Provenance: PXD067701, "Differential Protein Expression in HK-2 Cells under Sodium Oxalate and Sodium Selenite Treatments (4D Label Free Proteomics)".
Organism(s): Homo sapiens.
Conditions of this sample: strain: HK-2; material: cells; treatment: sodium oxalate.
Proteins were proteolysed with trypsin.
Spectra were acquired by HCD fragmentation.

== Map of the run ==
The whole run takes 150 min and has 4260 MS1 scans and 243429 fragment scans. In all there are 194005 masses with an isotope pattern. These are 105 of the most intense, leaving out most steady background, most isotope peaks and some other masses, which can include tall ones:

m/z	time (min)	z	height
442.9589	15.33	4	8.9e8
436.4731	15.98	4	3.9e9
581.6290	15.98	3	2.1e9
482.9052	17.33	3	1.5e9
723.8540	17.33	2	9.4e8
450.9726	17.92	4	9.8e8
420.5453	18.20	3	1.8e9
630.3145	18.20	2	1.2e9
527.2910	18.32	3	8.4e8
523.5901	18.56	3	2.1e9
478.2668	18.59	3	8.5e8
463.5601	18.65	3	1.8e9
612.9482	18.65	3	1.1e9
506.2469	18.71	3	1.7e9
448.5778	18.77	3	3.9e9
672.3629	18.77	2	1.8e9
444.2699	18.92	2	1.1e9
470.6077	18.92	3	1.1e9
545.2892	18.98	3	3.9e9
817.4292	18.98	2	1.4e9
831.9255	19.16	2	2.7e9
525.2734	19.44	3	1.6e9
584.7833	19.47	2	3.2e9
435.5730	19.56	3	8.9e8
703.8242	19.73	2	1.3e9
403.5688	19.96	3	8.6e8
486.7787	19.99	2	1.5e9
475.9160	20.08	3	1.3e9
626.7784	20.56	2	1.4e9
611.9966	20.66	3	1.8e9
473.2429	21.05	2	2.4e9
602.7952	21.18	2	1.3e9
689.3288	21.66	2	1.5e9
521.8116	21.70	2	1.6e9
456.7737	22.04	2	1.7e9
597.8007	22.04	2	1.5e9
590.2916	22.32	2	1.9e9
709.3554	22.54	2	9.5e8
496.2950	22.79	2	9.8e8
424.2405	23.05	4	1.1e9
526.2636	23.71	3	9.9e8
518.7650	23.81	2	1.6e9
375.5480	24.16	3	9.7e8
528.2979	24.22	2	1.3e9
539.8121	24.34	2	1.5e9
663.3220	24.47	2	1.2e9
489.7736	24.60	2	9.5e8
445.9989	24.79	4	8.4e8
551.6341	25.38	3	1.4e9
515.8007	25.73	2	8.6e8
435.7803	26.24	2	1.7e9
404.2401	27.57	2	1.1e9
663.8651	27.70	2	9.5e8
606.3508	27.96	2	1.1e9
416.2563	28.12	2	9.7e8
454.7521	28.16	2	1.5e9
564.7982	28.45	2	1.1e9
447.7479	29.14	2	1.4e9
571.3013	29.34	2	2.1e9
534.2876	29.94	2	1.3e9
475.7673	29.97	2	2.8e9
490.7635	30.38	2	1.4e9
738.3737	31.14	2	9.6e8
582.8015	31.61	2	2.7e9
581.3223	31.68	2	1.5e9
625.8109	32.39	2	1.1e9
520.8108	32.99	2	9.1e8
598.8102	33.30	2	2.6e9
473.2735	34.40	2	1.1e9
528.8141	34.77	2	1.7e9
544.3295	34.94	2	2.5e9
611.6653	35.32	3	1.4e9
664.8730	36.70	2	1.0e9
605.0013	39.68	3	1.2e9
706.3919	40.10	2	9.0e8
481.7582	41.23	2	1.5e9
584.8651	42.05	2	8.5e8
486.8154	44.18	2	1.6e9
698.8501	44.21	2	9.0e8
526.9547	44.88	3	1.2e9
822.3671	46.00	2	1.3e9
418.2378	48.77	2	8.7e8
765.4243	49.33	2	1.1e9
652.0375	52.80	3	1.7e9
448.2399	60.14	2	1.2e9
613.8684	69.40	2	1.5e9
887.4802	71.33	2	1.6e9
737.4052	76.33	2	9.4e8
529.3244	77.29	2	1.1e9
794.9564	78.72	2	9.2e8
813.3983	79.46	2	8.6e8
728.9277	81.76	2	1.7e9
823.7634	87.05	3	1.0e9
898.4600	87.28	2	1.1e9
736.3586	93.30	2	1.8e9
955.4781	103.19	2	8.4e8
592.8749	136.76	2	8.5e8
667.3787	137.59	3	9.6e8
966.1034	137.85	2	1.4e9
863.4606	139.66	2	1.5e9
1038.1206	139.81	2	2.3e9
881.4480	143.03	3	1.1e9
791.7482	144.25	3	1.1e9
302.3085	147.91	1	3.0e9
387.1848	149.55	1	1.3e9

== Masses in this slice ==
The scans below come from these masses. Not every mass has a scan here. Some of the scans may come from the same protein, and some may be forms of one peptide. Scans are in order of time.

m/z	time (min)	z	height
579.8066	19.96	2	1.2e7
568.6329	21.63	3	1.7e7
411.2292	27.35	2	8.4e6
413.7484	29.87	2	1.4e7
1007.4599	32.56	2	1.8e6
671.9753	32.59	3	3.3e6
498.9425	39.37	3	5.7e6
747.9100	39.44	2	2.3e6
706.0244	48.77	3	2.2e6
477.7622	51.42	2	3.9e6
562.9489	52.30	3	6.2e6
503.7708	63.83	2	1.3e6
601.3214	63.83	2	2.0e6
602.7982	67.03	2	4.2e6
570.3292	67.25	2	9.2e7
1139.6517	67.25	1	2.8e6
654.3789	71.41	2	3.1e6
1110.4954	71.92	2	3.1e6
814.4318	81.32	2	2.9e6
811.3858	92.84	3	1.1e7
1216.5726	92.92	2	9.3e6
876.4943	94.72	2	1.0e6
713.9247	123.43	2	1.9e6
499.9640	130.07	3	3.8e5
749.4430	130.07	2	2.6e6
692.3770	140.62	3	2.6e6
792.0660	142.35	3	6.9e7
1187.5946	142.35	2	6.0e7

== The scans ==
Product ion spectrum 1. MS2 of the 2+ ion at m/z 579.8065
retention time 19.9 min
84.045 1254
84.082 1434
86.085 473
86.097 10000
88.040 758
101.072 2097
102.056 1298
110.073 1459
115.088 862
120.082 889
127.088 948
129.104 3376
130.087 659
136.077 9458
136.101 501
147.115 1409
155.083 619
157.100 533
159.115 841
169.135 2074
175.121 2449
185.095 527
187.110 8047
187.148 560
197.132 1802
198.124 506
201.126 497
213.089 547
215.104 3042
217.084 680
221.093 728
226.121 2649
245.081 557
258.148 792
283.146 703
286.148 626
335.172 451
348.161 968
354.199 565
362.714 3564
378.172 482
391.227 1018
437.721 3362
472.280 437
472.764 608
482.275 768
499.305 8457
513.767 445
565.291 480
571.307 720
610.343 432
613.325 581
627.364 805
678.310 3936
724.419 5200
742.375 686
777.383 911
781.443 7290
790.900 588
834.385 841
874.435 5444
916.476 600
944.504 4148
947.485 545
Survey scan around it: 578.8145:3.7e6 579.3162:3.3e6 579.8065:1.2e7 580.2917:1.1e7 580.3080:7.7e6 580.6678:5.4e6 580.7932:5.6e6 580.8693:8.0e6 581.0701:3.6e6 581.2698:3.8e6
Peptide: DVYGPQPQVR
Confidence: 99%
Fragment matches: 84.045 immonium Q-NH3 | 88.040 a1 | 101.072 immonium Q | 127.088 int. GP-CO | 136.077 immonium Y | 155.083 int. GP | 175.121 y1 | 187.110 a2 | 198.124 int. PQ-CO | 215.104 b2 | 221.093 int. YG | 226.121 int. PQ | 283.146 int. GPQ | 354.199 y6-NH3^2 | 362.714 y6^2 | 378.172 b3 | 391.227 y7^2 | 472.764 y8^2 | 482.275 y4-NH3 | 499.305 y4 | 610.343 y5-NH3 | 627.364 y5 | 724.419 y6 | 781.443 y7 | 944.504 y8

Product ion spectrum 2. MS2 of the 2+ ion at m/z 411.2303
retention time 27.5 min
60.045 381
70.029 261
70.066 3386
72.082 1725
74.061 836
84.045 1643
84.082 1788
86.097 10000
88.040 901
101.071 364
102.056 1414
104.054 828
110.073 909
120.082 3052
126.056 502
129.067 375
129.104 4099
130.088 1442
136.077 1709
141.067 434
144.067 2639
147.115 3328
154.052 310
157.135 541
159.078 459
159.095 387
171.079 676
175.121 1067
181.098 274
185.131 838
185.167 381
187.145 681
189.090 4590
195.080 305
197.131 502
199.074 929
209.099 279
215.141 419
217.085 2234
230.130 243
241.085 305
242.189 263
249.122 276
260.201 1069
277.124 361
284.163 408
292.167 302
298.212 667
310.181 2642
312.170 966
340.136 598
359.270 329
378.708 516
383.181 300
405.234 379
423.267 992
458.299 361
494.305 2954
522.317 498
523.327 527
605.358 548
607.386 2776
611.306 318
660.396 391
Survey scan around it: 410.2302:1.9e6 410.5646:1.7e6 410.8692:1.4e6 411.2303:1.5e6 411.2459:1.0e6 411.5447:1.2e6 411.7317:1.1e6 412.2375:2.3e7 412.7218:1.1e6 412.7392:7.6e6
Peptide: SEFPTLK
Confidence: 95%
Fragment matches: 60.045 a1 | 70.066 immonium P | 74.061 immonium T | 84.045 immonium E-H2O | 84.082 immonium K-NH3 | 86.097 immonium L/I | 102.056 immonium E | 120.082 immonium F | 129.104 y1-H2O | 130.088 y1-NH3 | 147.115 y1 | 187.145 int. TL-CO | 189.090 a2 | 197.131 int. TL-H2O | 199.074 b2-H2O | 215.141 int. TL | 217.085 b2 | 242.189 y2-H2O | 260.201 y2 | 277.124 int. EF | 458.299 y4

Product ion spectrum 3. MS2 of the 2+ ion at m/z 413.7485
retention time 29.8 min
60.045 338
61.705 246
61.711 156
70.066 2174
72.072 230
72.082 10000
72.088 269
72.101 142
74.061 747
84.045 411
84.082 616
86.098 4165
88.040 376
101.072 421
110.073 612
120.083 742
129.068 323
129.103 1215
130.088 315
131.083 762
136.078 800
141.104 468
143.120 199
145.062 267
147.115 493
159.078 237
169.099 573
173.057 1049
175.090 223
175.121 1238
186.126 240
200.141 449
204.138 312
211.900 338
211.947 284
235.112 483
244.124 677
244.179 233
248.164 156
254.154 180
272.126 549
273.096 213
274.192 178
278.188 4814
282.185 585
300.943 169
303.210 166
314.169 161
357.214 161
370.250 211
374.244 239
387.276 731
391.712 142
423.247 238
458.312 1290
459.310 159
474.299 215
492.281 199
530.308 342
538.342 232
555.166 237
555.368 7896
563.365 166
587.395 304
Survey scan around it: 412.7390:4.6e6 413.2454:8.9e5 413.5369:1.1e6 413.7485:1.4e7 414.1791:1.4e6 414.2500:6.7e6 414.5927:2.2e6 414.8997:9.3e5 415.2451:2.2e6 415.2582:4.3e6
Peptide: DGVPALVR
Confidence: 99%
Fragment matches: 70.066 immonium P | 72.082 immonium V | 86.098 immonium L/I | 88.040 a1 | 141.104 int. PA-CO | 145.062 a2 | 169.099 int. PA | 173.057 b2 | 175.121 y1 | 254.154 int. GVP | 272.126 b3 | 274.192 y2 | 278.188 y5^2 | 282.185 int. PAL | 370.250 y3-NH3 | 387.276 y3 | 458.312 y4 | 538.342 y5-NH3 | 555.368 y5

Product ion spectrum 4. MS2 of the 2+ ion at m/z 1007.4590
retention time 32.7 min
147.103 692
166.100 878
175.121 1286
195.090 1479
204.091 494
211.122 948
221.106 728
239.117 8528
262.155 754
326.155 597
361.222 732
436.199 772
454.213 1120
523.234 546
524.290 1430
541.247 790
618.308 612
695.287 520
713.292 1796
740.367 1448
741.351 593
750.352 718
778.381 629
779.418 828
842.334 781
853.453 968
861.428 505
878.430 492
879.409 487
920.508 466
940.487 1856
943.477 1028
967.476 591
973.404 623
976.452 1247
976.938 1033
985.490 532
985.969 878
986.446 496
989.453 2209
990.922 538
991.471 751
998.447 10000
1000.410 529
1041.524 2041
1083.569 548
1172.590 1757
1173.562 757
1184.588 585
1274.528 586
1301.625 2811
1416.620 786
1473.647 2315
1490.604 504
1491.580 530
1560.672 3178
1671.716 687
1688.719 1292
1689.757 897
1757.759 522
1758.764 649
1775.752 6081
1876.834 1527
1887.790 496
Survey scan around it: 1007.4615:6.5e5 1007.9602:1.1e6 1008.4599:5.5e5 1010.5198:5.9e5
Peptide: HTSQSGDEMTSLSEYVSR
Confidence: 99%
Fragment matches: 175.121 y1 | 211.122 a2 | 221.106 b2-H2O | 239.117 b2 | 262.155 y2 | 326.155 b3 | 361.222 y3 | 436.199 b4-H2O | 454.213 b4 | 523.234 b5-H2O | 524.290 y4 | 541.247 b5 | 695.287 b7-H2O | 713.292 b7 | 740.367 y6 | 842.334 b8 | 853.453 y7 | 879.409 y16-H2O^2 | 940.487 y8 | 998.447 precursor-H2O^2 | 1041.524 y9 | 1172.590 y10 | 1274.528 b12 | 1301.625 y11 | 1416.620 y12 | 1473.647 y13 | 1490.604 b14 | 1560.672 y14 | 1671.716 y15-NH3 | 1688.719 y15 | 1757.759 y16-H2O | 1758.764 y16-NH3 | 1775.752 y16 | 1876.834 y17

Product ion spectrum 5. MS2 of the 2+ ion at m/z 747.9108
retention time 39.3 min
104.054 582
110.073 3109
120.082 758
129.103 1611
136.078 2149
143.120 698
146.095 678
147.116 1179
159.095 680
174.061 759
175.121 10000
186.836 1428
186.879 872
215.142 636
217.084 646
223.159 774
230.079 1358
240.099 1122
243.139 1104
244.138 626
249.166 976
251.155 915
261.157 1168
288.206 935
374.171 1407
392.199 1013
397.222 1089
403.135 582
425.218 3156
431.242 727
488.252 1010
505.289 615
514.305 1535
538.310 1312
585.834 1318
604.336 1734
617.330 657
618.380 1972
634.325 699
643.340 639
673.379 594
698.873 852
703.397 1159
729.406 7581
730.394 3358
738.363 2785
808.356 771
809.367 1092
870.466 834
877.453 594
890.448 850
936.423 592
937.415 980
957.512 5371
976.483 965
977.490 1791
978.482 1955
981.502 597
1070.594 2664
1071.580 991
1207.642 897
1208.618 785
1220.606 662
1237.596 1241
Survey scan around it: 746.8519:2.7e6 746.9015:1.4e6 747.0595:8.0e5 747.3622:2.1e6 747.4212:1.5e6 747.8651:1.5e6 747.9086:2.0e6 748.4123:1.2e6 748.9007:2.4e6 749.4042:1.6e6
Peptide: SSIHISNLEPELR
Confidence: 99%
Fragment matches: 110.073 immonium H | 175.121 y1 | 288.206 y2 | 397.222 a4 | 425.218 b4 | 514.305 y4 | 538.310 b5 | 604.336 y10^2 | 643.340 y5 | 870.466 y7 | 957.512 y8 | 981.502 b9 | 1070.594 y9 | 1207.642 y10

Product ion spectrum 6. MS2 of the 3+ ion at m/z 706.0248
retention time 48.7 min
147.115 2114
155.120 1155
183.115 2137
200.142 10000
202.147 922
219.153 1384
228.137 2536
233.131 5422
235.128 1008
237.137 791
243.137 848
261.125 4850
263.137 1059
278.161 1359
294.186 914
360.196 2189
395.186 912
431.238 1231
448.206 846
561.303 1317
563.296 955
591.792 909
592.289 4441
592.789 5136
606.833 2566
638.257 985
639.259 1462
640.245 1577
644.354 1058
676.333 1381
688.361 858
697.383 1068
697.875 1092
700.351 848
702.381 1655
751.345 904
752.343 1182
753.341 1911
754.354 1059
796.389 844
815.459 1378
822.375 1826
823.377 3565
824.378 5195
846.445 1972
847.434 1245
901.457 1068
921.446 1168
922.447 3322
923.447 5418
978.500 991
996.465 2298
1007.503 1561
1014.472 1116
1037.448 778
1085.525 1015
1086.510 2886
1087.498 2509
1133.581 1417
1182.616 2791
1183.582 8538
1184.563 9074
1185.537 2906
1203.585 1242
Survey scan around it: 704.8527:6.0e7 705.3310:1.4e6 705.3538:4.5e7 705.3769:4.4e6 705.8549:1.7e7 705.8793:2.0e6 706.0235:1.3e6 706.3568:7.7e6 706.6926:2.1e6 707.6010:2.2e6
Peptide: KC[Carbamidomethyl]LELFSELAEDKENYK
Confidence: 90%
Fragment matches: 147.115 y1 | 644.354 b5 | 700.351 precursor-NH3^3 | 796.389 y6 | 996.465 y8 | 1007.503 b8

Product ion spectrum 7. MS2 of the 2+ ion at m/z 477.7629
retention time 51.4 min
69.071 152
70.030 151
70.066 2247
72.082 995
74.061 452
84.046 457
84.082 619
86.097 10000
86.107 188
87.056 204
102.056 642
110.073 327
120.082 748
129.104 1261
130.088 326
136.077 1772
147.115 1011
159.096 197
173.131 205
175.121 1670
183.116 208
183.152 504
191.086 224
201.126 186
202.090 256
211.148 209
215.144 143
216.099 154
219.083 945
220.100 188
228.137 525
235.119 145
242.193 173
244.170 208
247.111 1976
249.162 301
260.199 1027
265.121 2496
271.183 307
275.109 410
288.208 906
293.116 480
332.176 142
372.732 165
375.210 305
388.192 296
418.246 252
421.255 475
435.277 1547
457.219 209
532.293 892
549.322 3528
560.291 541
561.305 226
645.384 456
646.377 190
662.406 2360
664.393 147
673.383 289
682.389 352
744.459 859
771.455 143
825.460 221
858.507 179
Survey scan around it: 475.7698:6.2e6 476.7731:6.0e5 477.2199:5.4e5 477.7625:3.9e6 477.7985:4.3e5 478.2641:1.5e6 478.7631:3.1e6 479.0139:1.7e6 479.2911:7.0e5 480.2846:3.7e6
Peptide: EYLNFIR
Confidence: 99%
Fragment matches: 84.046 immonium E-H2O | 86.097 immonium L/I | 87.056 immonium N | 102.056 a1 | 120.082 immonium F | 136.077 immonium Y | 175.121 y1 | 228.137 int. LN | 265.121 a2 | 271.183 y2-NH3 | 275.109 b2-H2O | 288.208 y2 | 293.116 b2 | 388.192 b3-H2O | 418.246 y3-NH3 | 435.277 y3 | 532.293 y4-NH3 | 549.322 y4 | 645.384 y5-NH3 | 662.406 y5

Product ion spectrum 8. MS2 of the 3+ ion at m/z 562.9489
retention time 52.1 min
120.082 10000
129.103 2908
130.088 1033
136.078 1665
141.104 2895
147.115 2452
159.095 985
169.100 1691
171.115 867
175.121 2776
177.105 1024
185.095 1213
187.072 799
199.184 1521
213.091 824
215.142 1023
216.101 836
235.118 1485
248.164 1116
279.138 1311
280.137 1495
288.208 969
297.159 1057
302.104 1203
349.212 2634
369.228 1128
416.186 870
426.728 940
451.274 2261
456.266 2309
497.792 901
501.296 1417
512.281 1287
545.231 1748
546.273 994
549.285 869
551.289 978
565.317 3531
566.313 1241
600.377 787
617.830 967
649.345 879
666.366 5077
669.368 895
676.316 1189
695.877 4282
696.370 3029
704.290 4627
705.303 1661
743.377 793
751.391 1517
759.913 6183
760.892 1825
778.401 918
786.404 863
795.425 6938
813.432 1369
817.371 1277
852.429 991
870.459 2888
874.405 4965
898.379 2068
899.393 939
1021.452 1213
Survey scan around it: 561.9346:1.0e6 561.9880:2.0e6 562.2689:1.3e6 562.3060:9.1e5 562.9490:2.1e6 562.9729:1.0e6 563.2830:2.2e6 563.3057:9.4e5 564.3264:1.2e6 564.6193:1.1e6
Peptide: DSDRTELGFTNYIR
Confidence: 99%
Fragment matches: 120.082 immonium F | 136.078 immonium Y | 171.115 int. LG | 175.121 y1 | 216.101 int. TN | 288.208 y2 | 426.728 y7-H2O^2 | 451.274 y3 | 565.317 y4 | 649.345 y5-NH3 | 666.366 y5 | 704.290 b6 | 786.404 y13^2 | 795.425 y6-H2O | 813.432 y6 | 817.371 b7 | 870.459 y7 | 874.405 b8 | 1021.452 b9

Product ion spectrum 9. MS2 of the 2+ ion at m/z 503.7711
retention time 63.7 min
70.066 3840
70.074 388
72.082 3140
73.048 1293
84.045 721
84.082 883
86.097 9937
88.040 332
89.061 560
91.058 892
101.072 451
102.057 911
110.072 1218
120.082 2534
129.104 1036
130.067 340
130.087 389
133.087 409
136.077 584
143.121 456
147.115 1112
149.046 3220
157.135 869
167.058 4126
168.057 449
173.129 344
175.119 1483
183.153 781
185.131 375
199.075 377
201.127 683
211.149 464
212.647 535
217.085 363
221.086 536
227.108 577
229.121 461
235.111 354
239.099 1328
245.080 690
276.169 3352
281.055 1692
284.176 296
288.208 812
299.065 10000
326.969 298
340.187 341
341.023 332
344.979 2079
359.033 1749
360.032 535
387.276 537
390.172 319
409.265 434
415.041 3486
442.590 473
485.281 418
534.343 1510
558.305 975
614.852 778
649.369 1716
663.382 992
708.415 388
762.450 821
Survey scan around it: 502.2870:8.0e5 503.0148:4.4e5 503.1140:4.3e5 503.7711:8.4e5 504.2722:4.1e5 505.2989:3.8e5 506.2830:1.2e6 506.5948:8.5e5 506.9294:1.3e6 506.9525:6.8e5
Peptide: EDLDFVLR
Confidence: 99%
Fragment matches: 72.082 immonium V | 84.045 immonium E-H2O | 86.097 immonium L/I | 88.040 immonium D | 102.057 a1 | 120.082 immonium F | 175.119 y1 | 217.085 a2 | 245.080 b2 | 288.208 y2 | 387.276 y3 | 534.343 y4 | 649.369 y5 | 762.450 y6

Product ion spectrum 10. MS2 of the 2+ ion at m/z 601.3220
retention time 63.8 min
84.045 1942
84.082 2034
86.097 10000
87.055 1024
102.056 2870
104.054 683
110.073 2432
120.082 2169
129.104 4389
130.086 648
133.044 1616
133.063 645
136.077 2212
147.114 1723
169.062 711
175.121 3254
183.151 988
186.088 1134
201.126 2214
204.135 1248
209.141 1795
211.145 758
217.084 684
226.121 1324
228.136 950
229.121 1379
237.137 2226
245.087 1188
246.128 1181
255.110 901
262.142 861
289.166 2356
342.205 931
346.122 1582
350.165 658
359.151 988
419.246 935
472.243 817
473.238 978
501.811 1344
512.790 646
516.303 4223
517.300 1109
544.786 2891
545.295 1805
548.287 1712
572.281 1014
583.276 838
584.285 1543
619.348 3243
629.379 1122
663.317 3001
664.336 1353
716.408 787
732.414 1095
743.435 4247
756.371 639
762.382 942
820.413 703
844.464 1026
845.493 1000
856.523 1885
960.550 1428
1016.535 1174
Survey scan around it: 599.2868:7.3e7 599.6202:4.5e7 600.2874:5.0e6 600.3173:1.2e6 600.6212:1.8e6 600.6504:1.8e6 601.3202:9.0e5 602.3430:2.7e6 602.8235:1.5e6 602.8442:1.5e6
Peptide: ANC[Carbamidomethyl]INIPLMR
Confidence: 99%
Fragment matches: 86.097 immonium L/I | 87.055 immonium N | 104.054 immonium M | 133.044 immonium C(cam) | 169.062 b2-NH3 | 175.121 y1 | 186.088 b2 | 346.122 b3 | 419.246 y3 | 516.303 y4 | 629.379 y5 | 743.435 y6 | 856.523 y7 | 1016.535 y8

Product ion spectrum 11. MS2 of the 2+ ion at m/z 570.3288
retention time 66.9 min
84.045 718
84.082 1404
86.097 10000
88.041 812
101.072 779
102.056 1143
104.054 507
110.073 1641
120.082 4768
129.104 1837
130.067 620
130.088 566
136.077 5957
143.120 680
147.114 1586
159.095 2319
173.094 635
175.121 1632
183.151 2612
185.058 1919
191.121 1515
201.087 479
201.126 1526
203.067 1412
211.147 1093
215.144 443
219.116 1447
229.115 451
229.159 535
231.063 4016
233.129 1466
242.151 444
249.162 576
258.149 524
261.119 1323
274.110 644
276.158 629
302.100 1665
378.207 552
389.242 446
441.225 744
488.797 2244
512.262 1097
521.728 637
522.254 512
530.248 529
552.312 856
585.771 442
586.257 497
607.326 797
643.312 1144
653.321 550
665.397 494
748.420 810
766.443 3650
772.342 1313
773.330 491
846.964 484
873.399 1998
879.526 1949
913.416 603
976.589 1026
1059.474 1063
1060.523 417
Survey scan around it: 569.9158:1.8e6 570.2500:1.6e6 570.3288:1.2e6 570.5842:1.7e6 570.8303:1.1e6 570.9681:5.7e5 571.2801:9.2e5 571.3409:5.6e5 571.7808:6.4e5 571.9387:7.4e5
Peptide: YPITLYLEK
Confidence: 99%
Fragment matches: 84.045 immonium E-H2O | 84.082 immonium K-NH3 | 86.097 immonium L/I | 102.056 immonium E | 129.104 y1-H2O | 130.088 y1-NH3 | 136.077 immonium Y | 147.114 y1 | 233.129 a2 | 258.149 y2-H2O | 261.119 b2 | 276.158 y2 | 378.207 int. TLY | 389.242 y3 | 488.797 y8^2 | 552.312 y4 | 665.397 y5 | 748.420 y6-H2O | 766.443 y6 | 879.526 y7 | 976.589 y8

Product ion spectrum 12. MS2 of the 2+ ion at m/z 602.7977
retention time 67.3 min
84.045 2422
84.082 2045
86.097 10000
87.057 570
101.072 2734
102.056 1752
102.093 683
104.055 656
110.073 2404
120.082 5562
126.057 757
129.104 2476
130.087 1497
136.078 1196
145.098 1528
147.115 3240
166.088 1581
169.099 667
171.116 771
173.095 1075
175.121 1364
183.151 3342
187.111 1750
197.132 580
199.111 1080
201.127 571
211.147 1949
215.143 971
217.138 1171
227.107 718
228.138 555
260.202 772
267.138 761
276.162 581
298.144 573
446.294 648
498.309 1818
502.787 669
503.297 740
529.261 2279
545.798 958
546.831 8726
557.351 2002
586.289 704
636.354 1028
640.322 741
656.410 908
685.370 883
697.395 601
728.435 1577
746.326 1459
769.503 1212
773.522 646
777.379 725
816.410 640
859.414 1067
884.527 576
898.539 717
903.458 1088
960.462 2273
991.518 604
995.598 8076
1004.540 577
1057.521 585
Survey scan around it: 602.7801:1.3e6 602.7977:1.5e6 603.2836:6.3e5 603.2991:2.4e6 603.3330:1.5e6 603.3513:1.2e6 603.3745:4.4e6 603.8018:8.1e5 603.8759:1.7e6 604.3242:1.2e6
Peptide: FPTIC[Carbamidomethyl]YFEK
Confidence: 99%
Fragment matches: 84.045 immonium E-H2O | 84.082 immonium K-NH3 | 86.097 immonium L/I | 102.056 immonium E | 120.082 immonium F | 129.104 y1-H2O | 130.087 y1-NH3 | 136.078 immonium Y | 147.115 y1 | 217.138 a2 | 276.162 y2 | 529.261 y8^2 | 586.289 y4 | 746.326 y5 | 859.414 y6 | 960.462 y7 | 1057.521 y8

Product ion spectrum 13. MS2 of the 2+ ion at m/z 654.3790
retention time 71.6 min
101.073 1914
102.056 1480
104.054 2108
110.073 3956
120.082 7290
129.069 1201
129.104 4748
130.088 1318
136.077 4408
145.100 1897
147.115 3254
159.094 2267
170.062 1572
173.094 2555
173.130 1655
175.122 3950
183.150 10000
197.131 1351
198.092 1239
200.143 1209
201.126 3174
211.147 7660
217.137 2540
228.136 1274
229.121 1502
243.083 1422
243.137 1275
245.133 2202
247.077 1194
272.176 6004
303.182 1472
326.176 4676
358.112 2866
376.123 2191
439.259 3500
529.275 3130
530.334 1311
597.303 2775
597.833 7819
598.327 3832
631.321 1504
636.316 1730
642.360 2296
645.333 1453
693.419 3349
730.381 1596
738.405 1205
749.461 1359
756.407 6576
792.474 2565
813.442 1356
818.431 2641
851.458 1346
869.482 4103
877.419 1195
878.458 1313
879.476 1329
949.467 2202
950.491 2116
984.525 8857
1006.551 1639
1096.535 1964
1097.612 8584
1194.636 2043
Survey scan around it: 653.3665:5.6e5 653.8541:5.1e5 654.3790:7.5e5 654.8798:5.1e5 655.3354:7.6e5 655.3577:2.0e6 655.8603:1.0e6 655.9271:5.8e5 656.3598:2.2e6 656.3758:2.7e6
Peptide: LPLDINIQEPR
Confidence: 99%
Fragment matches: 101.073 immonium Q | 102.056 immonium E | 175.122 y1 | 183.150 a2 | 200.143 int. IN-CO | 201.126 int. LD-CO | 211.147 b2 | 228.136 int. IN | 229.121 int. LD | 272.176 y2 | 326.176 int. PLD | 439.259 b4 | 529.275 y4 | 597.833 y10^2 | 642.360 y5 | 738.405 y6-H2O | 756.407 y6 | 851.458 y7-H2O | 869.482 y7 | 984.525 y8 | 1097.612 y9 | 1194.636 y10

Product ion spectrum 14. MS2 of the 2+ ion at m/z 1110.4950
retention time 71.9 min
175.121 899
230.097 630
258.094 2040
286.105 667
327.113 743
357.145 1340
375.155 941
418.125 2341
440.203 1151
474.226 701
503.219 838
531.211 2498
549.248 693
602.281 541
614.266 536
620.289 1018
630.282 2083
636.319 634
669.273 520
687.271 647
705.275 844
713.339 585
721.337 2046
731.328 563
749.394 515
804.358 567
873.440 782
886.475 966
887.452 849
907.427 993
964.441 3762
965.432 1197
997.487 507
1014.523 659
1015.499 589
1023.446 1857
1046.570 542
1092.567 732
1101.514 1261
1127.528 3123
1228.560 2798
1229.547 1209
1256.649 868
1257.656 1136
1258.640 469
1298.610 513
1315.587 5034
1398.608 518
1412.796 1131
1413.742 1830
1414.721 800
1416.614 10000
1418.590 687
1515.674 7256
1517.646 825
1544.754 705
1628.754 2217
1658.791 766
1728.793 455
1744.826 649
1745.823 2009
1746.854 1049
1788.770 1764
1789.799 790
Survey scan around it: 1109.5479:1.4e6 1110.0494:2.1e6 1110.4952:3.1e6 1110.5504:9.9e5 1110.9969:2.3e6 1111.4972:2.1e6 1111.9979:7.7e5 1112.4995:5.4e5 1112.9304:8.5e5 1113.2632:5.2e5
Peptide: SSPC[Carbamidomethyl]C[Carbamidomethyl]IVTSTYGWTANMER
Confidence: 99%
Fragment matches: 175.121 y1 | 230.097 int. PC[Carbamidomethyl]-CO | 258.094 int. PC[Carbamidomethyl] | 418.125 int. PC[Carbamidomethyl]C[Carbamidomethyl] | 531.211 int. PC[Carbamidomethyl]C[Carbamidomethyl]I | 549.248 y4 | 602.281 y5-H2O | 620.289 y5 | 630.282 int. PC[Carbamidomethyl]C[Carbamidomethyl]IV | 687.271 b6-H2O | 705.275 b6 | 721.337 y6 | 731.328 int. PC[Carbamidomethyl]C[Carbamidomethyl]IVT | 804.358 b7 | 907.427 y7 | 964.441 y8 | 1023.446 y17^2 | 1228.560 y10 | 1315.587 y11 | 1398.608 y12-H2O | 1416.614 y12 | 1515.674 y13 | 1628.754 y14 | 1788.770 y15

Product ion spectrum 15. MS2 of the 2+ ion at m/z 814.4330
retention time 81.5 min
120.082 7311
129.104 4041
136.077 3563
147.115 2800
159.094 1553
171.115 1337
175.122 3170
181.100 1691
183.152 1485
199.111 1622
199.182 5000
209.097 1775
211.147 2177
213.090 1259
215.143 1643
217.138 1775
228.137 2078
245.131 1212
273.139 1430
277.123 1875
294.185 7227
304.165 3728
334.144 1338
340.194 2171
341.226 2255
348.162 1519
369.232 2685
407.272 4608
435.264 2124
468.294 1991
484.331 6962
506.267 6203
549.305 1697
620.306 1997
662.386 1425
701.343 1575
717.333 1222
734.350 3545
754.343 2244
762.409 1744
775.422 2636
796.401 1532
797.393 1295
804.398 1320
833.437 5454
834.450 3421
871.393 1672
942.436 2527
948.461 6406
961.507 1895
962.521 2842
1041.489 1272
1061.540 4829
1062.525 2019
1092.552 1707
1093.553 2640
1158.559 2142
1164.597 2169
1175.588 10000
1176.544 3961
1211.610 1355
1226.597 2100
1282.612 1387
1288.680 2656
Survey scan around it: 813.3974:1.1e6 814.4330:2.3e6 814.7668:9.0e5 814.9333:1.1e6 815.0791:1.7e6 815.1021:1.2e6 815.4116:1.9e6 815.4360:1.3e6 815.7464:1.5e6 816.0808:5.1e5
Peptide: EPLINLDVNNPDFK
Confidence: 99%
Fragment matches: 120.082 immonium F | 129.104 y1-H2O | 147.115 y1 | 199.111 a2 | 209.097 b2-H2O | 294.185 y2 | 340.194 b3 | 435.264 b4-H2O | 506.267 y4 | 549.305 b5-H2O | 620.306 y5 | 662.386 b6-H2O | 717.333 y6-NH3 | 734.350 y6 | 833.437 y7 | 948.461 y8 | 1061.540 y9 | 1158.559 y10-NH3 | 1175.588 y10 | 1288.680 y11

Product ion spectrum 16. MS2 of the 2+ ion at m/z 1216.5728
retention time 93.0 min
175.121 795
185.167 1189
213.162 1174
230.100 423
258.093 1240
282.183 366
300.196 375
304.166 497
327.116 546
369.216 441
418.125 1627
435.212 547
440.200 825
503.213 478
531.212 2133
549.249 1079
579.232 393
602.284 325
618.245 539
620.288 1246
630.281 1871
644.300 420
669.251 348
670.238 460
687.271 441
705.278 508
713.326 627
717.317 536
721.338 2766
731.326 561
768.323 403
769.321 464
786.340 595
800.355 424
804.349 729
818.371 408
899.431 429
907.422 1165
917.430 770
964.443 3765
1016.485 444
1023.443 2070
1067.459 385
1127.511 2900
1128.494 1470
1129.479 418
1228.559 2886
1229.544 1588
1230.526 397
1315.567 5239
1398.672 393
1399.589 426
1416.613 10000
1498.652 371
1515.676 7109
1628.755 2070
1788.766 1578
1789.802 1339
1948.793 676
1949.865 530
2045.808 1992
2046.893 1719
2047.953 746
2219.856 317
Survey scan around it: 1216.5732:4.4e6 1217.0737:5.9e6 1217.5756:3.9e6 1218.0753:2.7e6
Relative to scan 14, this peptide measures about 212.16 Da heavier. Recurring here: scan 14's y7, y8, y10, y11, y12, y13, y14 and y17^2. Moved by the same mass: that scan's b6 to 917.430 (b8 here).
Peptide: LVSSPC[Carbamidomethyl]C[Carbamidomethyl]IVTSTYGWTANMER
Confidence: 99%
Fragment matches: 175.121 y1 | 185.167 a2 | 213.162 b2 | 230.100 int. PC[Carbamidomethyl]-CO | 258.093 int. PC[Carbamidomethyl] | 282.183 b3-H2O | 300.196 b3 | 304.166 y2 | 369.216 b4-H2O | 418.125 int. PC[Carbamidomethyl]C[Carbamidomethyl] | 435.212 y3 | 531.212 int. PC[Carbamidomethyl]C[Carbamidomethyl]I | 549.249 y4 | 602.284 y5-H2O | 620.288 y5 | 630.281 int. PC[Carbamidomethyl]C[Carbamidomethyl]IV | 644.300 b6 | 721.338 y6 | 731.326 int. PC[Carbamidomethyl]C[Carbamidomethyl]IVT | 786.340 b7-H2O | 804.349 b7 | 899.431 b8-H2O | 907.422 y7 | 917.430 b8 | 964.443 y8 | 1016.485 b9 | 1023.443 y17^2 | 1127.511 y9 | 1228.559 y10 | 1315.567 y11 | 1399.589 y12-NH3 | 1416.613 y12 | 1498.652 y13-NH3 | 1515.676 y13 | 1628.755 y14

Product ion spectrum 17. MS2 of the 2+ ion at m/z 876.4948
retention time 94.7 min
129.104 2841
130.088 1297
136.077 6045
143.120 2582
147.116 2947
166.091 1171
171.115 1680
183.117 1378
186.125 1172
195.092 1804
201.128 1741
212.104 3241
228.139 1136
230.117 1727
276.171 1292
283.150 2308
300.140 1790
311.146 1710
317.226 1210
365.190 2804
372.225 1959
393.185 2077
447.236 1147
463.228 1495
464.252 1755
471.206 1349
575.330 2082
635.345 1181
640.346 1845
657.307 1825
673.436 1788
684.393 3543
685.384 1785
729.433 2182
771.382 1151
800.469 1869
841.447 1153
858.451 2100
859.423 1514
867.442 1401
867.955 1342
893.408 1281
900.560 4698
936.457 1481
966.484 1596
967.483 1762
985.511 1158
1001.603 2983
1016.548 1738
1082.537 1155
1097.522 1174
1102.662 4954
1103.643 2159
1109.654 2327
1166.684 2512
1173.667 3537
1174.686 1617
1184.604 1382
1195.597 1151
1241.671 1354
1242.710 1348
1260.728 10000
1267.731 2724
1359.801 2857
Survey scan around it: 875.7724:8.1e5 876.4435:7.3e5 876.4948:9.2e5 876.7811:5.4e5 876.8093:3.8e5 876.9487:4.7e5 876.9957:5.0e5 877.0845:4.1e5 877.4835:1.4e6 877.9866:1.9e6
Peptide: GTAYVSATTGAVATALGLK
Confidence: 99%
Fragment matches: 129.104 y1-H2O | 130.088 y1-NH3 | 136.077 immonium Y | 147.116 y1 | 212.104 b3-H2O | 228.139 int. GAV | 230.117 b3 | 317.226 y3 | 365.190 a4 | 393.185 b4 | 673.436 y7 | 900.560 y10 | 1001.603 y11 | 1102.662 y12 | 1242.710 y14-H2O | 1260.728 y14 | 1359.801 y15

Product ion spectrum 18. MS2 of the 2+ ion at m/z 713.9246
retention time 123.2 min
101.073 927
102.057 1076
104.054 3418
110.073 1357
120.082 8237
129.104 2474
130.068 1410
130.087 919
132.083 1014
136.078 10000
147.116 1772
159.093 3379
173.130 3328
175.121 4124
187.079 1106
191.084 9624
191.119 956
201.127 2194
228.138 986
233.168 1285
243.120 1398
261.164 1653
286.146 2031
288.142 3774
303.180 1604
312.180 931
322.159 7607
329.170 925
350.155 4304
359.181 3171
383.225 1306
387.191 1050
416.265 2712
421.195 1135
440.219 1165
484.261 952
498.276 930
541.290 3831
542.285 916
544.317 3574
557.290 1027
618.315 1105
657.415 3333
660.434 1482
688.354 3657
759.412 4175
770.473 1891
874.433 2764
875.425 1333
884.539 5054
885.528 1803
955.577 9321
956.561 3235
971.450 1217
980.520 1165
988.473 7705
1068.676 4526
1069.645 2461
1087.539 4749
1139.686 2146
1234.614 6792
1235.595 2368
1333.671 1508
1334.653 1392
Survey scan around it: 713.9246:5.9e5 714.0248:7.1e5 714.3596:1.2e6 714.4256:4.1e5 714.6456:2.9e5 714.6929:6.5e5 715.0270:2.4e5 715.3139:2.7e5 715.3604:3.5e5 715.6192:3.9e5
Peptide: GVMALANLLQIQR
Confidence: 99%
Fragment matches: 101.073 immonium Q | 104.054 immonium M | 129.104 a2 | 175.121 y1 | 286.146 y2-NH3 | 288.142 b3 | 303.180 y2 | 359.181 b4 | 416.265 y3 | 544.317 y4 | 657.415 y5 | 770.473 y6 | 884.539 y7 | 955.577 y8 | 1068.676 y9 | 1139.686 y10

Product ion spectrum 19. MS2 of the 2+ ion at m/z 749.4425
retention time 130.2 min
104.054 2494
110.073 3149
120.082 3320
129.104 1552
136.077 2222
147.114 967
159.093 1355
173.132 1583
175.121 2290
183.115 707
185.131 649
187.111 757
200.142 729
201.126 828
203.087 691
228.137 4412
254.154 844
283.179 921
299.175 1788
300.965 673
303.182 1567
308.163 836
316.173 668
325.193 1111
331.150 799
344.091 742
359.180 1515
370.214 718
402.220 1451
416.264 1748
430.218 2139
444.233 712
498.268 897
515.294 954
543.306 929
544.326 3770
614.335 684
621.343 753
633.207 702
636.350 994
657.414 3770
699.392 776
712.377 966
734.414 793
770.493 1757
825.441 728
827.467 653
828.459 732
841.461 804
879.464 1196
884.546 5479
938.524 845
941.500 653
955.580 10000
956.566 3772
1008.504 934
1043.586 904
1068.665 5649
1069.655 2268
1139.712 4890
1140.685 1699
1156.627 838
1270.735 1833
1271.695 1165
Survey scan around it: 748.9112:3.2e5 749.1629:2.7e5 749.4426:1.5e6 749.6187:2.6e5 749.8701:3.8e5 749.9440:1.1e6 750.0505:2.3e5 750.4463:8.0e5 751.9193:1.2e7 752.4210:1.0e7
Compared with scan 18, this peptide measures about 71.04 Da heavier. Shared peaks include scan 18's y1, y2, y3, y4, y5, y7, y8 and y9. Shifted by that mass: that scan's b3 to 359.180 (b4 here), b4 to 430.218 (b5 here).
Peptide: AGVMALANLLQIQR
Confidence: 99%
Fragment matches: 104.054 immonium M | 175.121 y1 | 185.131 int. AL | 200.142 a3 | 203.087 int. MA | 228.137 b3 | 299.175 int. LAN | 303.182 y2 | 316.173 int. MAL | 359.180 b4 | 370.214 int. QIQ | 402.220 a5 | 416.264 y3 | 430.218 b5 | 543.306 b6 | 544.326 y4 | 614.335 b7 | 657.414 y5 | 770.493 y6 | 841.461 b9 | 884.546 y7 | 955.580 y8 | 1068.665 y9 | 1139.712 y10 | 1270.735 y11

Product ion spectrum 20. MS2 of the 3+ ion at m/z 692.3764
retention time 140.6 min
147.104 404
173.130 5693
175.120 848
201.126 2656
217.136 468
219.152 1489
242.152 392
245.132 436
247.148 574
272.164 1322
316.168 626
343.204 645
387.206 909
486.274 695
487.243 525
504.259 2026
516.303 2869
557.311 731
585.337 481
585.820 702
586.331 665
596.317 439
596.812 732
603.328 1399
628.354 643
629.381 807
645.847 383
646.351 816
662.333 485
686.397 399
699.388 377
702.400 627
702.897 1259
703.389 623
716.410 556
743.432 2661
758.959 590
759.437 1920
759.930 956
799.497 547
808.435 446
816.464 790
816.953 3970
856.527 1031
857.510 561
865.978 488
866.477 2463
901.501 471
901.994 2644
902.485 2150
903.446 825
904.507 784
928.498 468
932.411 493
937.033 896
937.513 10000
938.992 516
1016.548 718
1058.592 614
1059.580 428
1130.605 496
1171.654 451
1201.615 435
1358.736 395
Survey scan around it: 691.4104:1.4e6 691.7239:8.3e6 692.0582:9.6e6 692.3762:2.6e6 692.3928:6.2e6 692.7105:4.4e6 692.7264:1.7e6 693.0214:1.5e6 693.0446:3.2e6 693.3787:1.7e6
Relative to scan 10, the neutral mass is about 873.48 Da heavier. Shared peaks include scan 10's y1, y4, y5, y6, y7 and y8. Shifted by that mass: scan 10's b2 to 1059.580 (b11 here).
Peptide: FVPFAAVAAANC[Carbamidomethyl]INIPLMR
Confidence: 90%
Fragment matches: 175.120 y1 | 219.152 a2 | 247.148 b2 | 516.303 y4 | 629.381 y5 | 743.432 y6 | 856.527 y7 | 866.477 y16^2 | 1016.548 y8 | 1059.580 b11 | 1130.605 y9 | 1201.615 y10

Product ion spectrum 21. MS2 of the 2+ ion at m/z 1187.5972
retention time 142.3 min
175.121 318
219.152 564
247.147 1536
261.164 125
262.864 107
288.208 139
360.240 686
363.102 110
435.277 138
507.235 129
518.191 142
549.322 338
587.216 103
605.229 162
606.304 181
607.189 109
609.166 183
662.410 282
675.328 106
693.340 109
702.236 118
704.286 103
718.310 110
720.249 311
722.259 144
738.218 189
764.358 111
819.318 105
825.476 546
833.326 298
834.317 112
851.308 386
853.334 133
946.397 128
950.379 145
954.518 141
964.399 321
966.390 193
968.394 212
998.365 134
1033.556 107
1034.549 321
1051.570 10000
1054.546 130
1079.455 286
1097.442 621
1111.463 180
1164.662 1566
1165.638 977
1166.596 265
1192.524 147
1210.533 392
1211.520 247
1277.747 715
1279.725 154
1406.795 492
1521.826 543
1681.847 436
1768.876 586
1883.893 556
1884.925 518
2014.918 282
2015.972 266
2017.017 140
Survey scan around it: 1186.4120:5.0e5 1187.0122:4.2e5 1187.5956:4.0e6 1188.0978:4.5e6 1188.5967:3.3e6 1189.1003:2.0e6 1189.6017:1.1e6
Relative to scan 7, this peptide measures about 1419.67 Da heavier. The peaks in common include that scan's y1, y2, y3, y4 and y5.
Peptide: VFIMDSC[Carbamidomethyl]DELIPEYLNFIR
Confidence: 99%
Fragment matches: 175.121 y1 | 219.152 a2 | 247.147 b2 | 261.164 int. FI | 288.208 y2 | 360.240 b3 | 363.102 int. DSC[Carbamidomethyl] | 435.277 y3 | 507.235 int. FIMD | 549.322 y4 | 606.304 b5 | 662.410 y5 | 675.328 b6-H2O | 693.340 b6 | 825.476 y6 | 950.379 b8-H2O | 954.518 y7 | 968.394 b8 | 1033.556 y8-H2O | 1034.549 y8-NH3 | 1051.570 y8 | 1097.442 b9 | 1164.662 y9 | 1192.524 b10-H2O | 1210.533 b10 | 1277.747 y10 | 1406.795 y11 | 1521.826 y12 | 1681.847 y13 | 1768.876 y14 | 1883.893 y15 | 2014.918 y16

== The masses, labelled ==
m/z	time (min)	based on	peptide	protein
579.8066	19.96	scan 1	DVYGPQPQVR	CTNND1
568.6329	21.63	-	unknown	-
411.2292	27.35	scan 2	SEFPTLK	PDIA5
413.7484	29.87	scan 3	DGVPALVR	CTNND1
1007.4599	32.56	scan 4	HTSQSGDEMTSLSEYVSR	HSP90AB1
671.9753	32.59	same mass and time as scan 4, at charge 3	HTSQSGDEMTSLSEYVSR	HSP90AB1
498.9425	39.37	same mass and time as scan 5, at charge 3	SSIHISNLEPELR	SFXN3
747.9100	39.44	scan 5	SSIHISNLEPELR	SFXN3
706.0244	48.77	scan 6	KC[Carbamidomethyl]LELFSELAEDKENYK	HSP90AB1
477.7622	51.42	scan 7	EYLNFIR	HSP90AB1 (or a close relative)
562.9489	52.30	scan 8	DSDRTELGFTNYIR	PDIA5
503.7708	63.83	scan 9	EDLDFVLR	ABCC1
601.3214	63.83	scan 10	ANC[Carbamidomethyl]INIPLMR	SFXN3 (or a close relative)
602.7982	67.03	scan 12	FPTIC[Carbamidomethyl]YFEK	PDIA5
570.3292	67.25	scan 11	YPITLYLEK	HSP90AB1 (or a close relative)
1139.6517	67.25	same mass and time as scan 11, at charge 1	YPITLYLEK	HSP90AB1 (or a close relative)
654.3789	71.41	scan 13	LPLDINIQEPR	SFXN3
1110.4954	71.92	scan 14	SSPC[Carbamidomethyl]C[Carbamidomethyl]IVTSTYGWTANMER	HSP90AB1
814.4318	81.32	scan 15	EPLINLDVNNPDFK	RTRAF
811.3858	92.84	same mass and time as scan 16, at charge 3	LVSSPC[Carbamidomethyl]C[Carbamidomethyl]IVTSTYGWTANMER	HSP90AB1
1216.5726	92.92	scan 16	LVSSPC[Carbamidomethyl]C[Carbamidomethyl]IVTSTYGWTANMER	HSP90AB1
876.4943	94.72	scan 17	GTAYVSATTGAVATALGLK	SFXN3
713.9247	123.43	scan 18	GVMALANLLQIQR	RTRAF
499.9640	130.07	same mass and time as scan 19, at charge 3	AGVMALANLLQIQR	RTRAF
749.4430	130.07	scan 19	AGVMALANLLQIQR	RTRAF
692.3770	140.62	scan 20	FVPFAAVAAANC[Carbamidomethyl]INIPLMR	SFXN3 (or a close relative)
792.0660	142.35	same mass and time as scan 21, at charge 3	VFIMDSC[Carbamidomethyl]DELIPEYLNFIR	HSP90AB1
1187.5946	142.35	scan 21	VFIMDSC[Carbamidomethyl]DELIPEYLNFIR	HSP90AB1

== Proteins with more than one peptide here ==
- Scans 1 and 3: 2 peptides of Catenin delta-1 (CTNND1, O60716). These scans cover residues 255-264 and 451-458 of its 968 residues.
- Scans 2, 8 and 12: 3 peptides of Protein disulfide-isomerase A5 (PDIA5, Q14554). These scans cover residues 227-235, 350-356 and 489-502 of its 519 residues.
- Scans 4, 6, 7, 11, 14, 16 and 21: 7 peptides of Heat shock protein HSP 90-beta (HSP90AB1, P08238). These scans cover residues 211-219, 360-378, 411-427, 458-475 and 584-604 of its 724 residues. 2 of the peptides could also come from a close relative.
- Scans 5, 10, 13, 17 and 20: 5 peptides of Sideroflexin-3 (SFXN3, Q9BWM7). These scans cover residues 4-14, 147-165, 178-196 and 290-302 of its 321 residues. 2 of the peptides could also come from a close relative.
- Scans 15, 18 and 19: 3 peptides of RNA transcription, translation and transport factor protein (RTRAF, Q9Y224). These scans cover residues 118-145 of its 244 residues.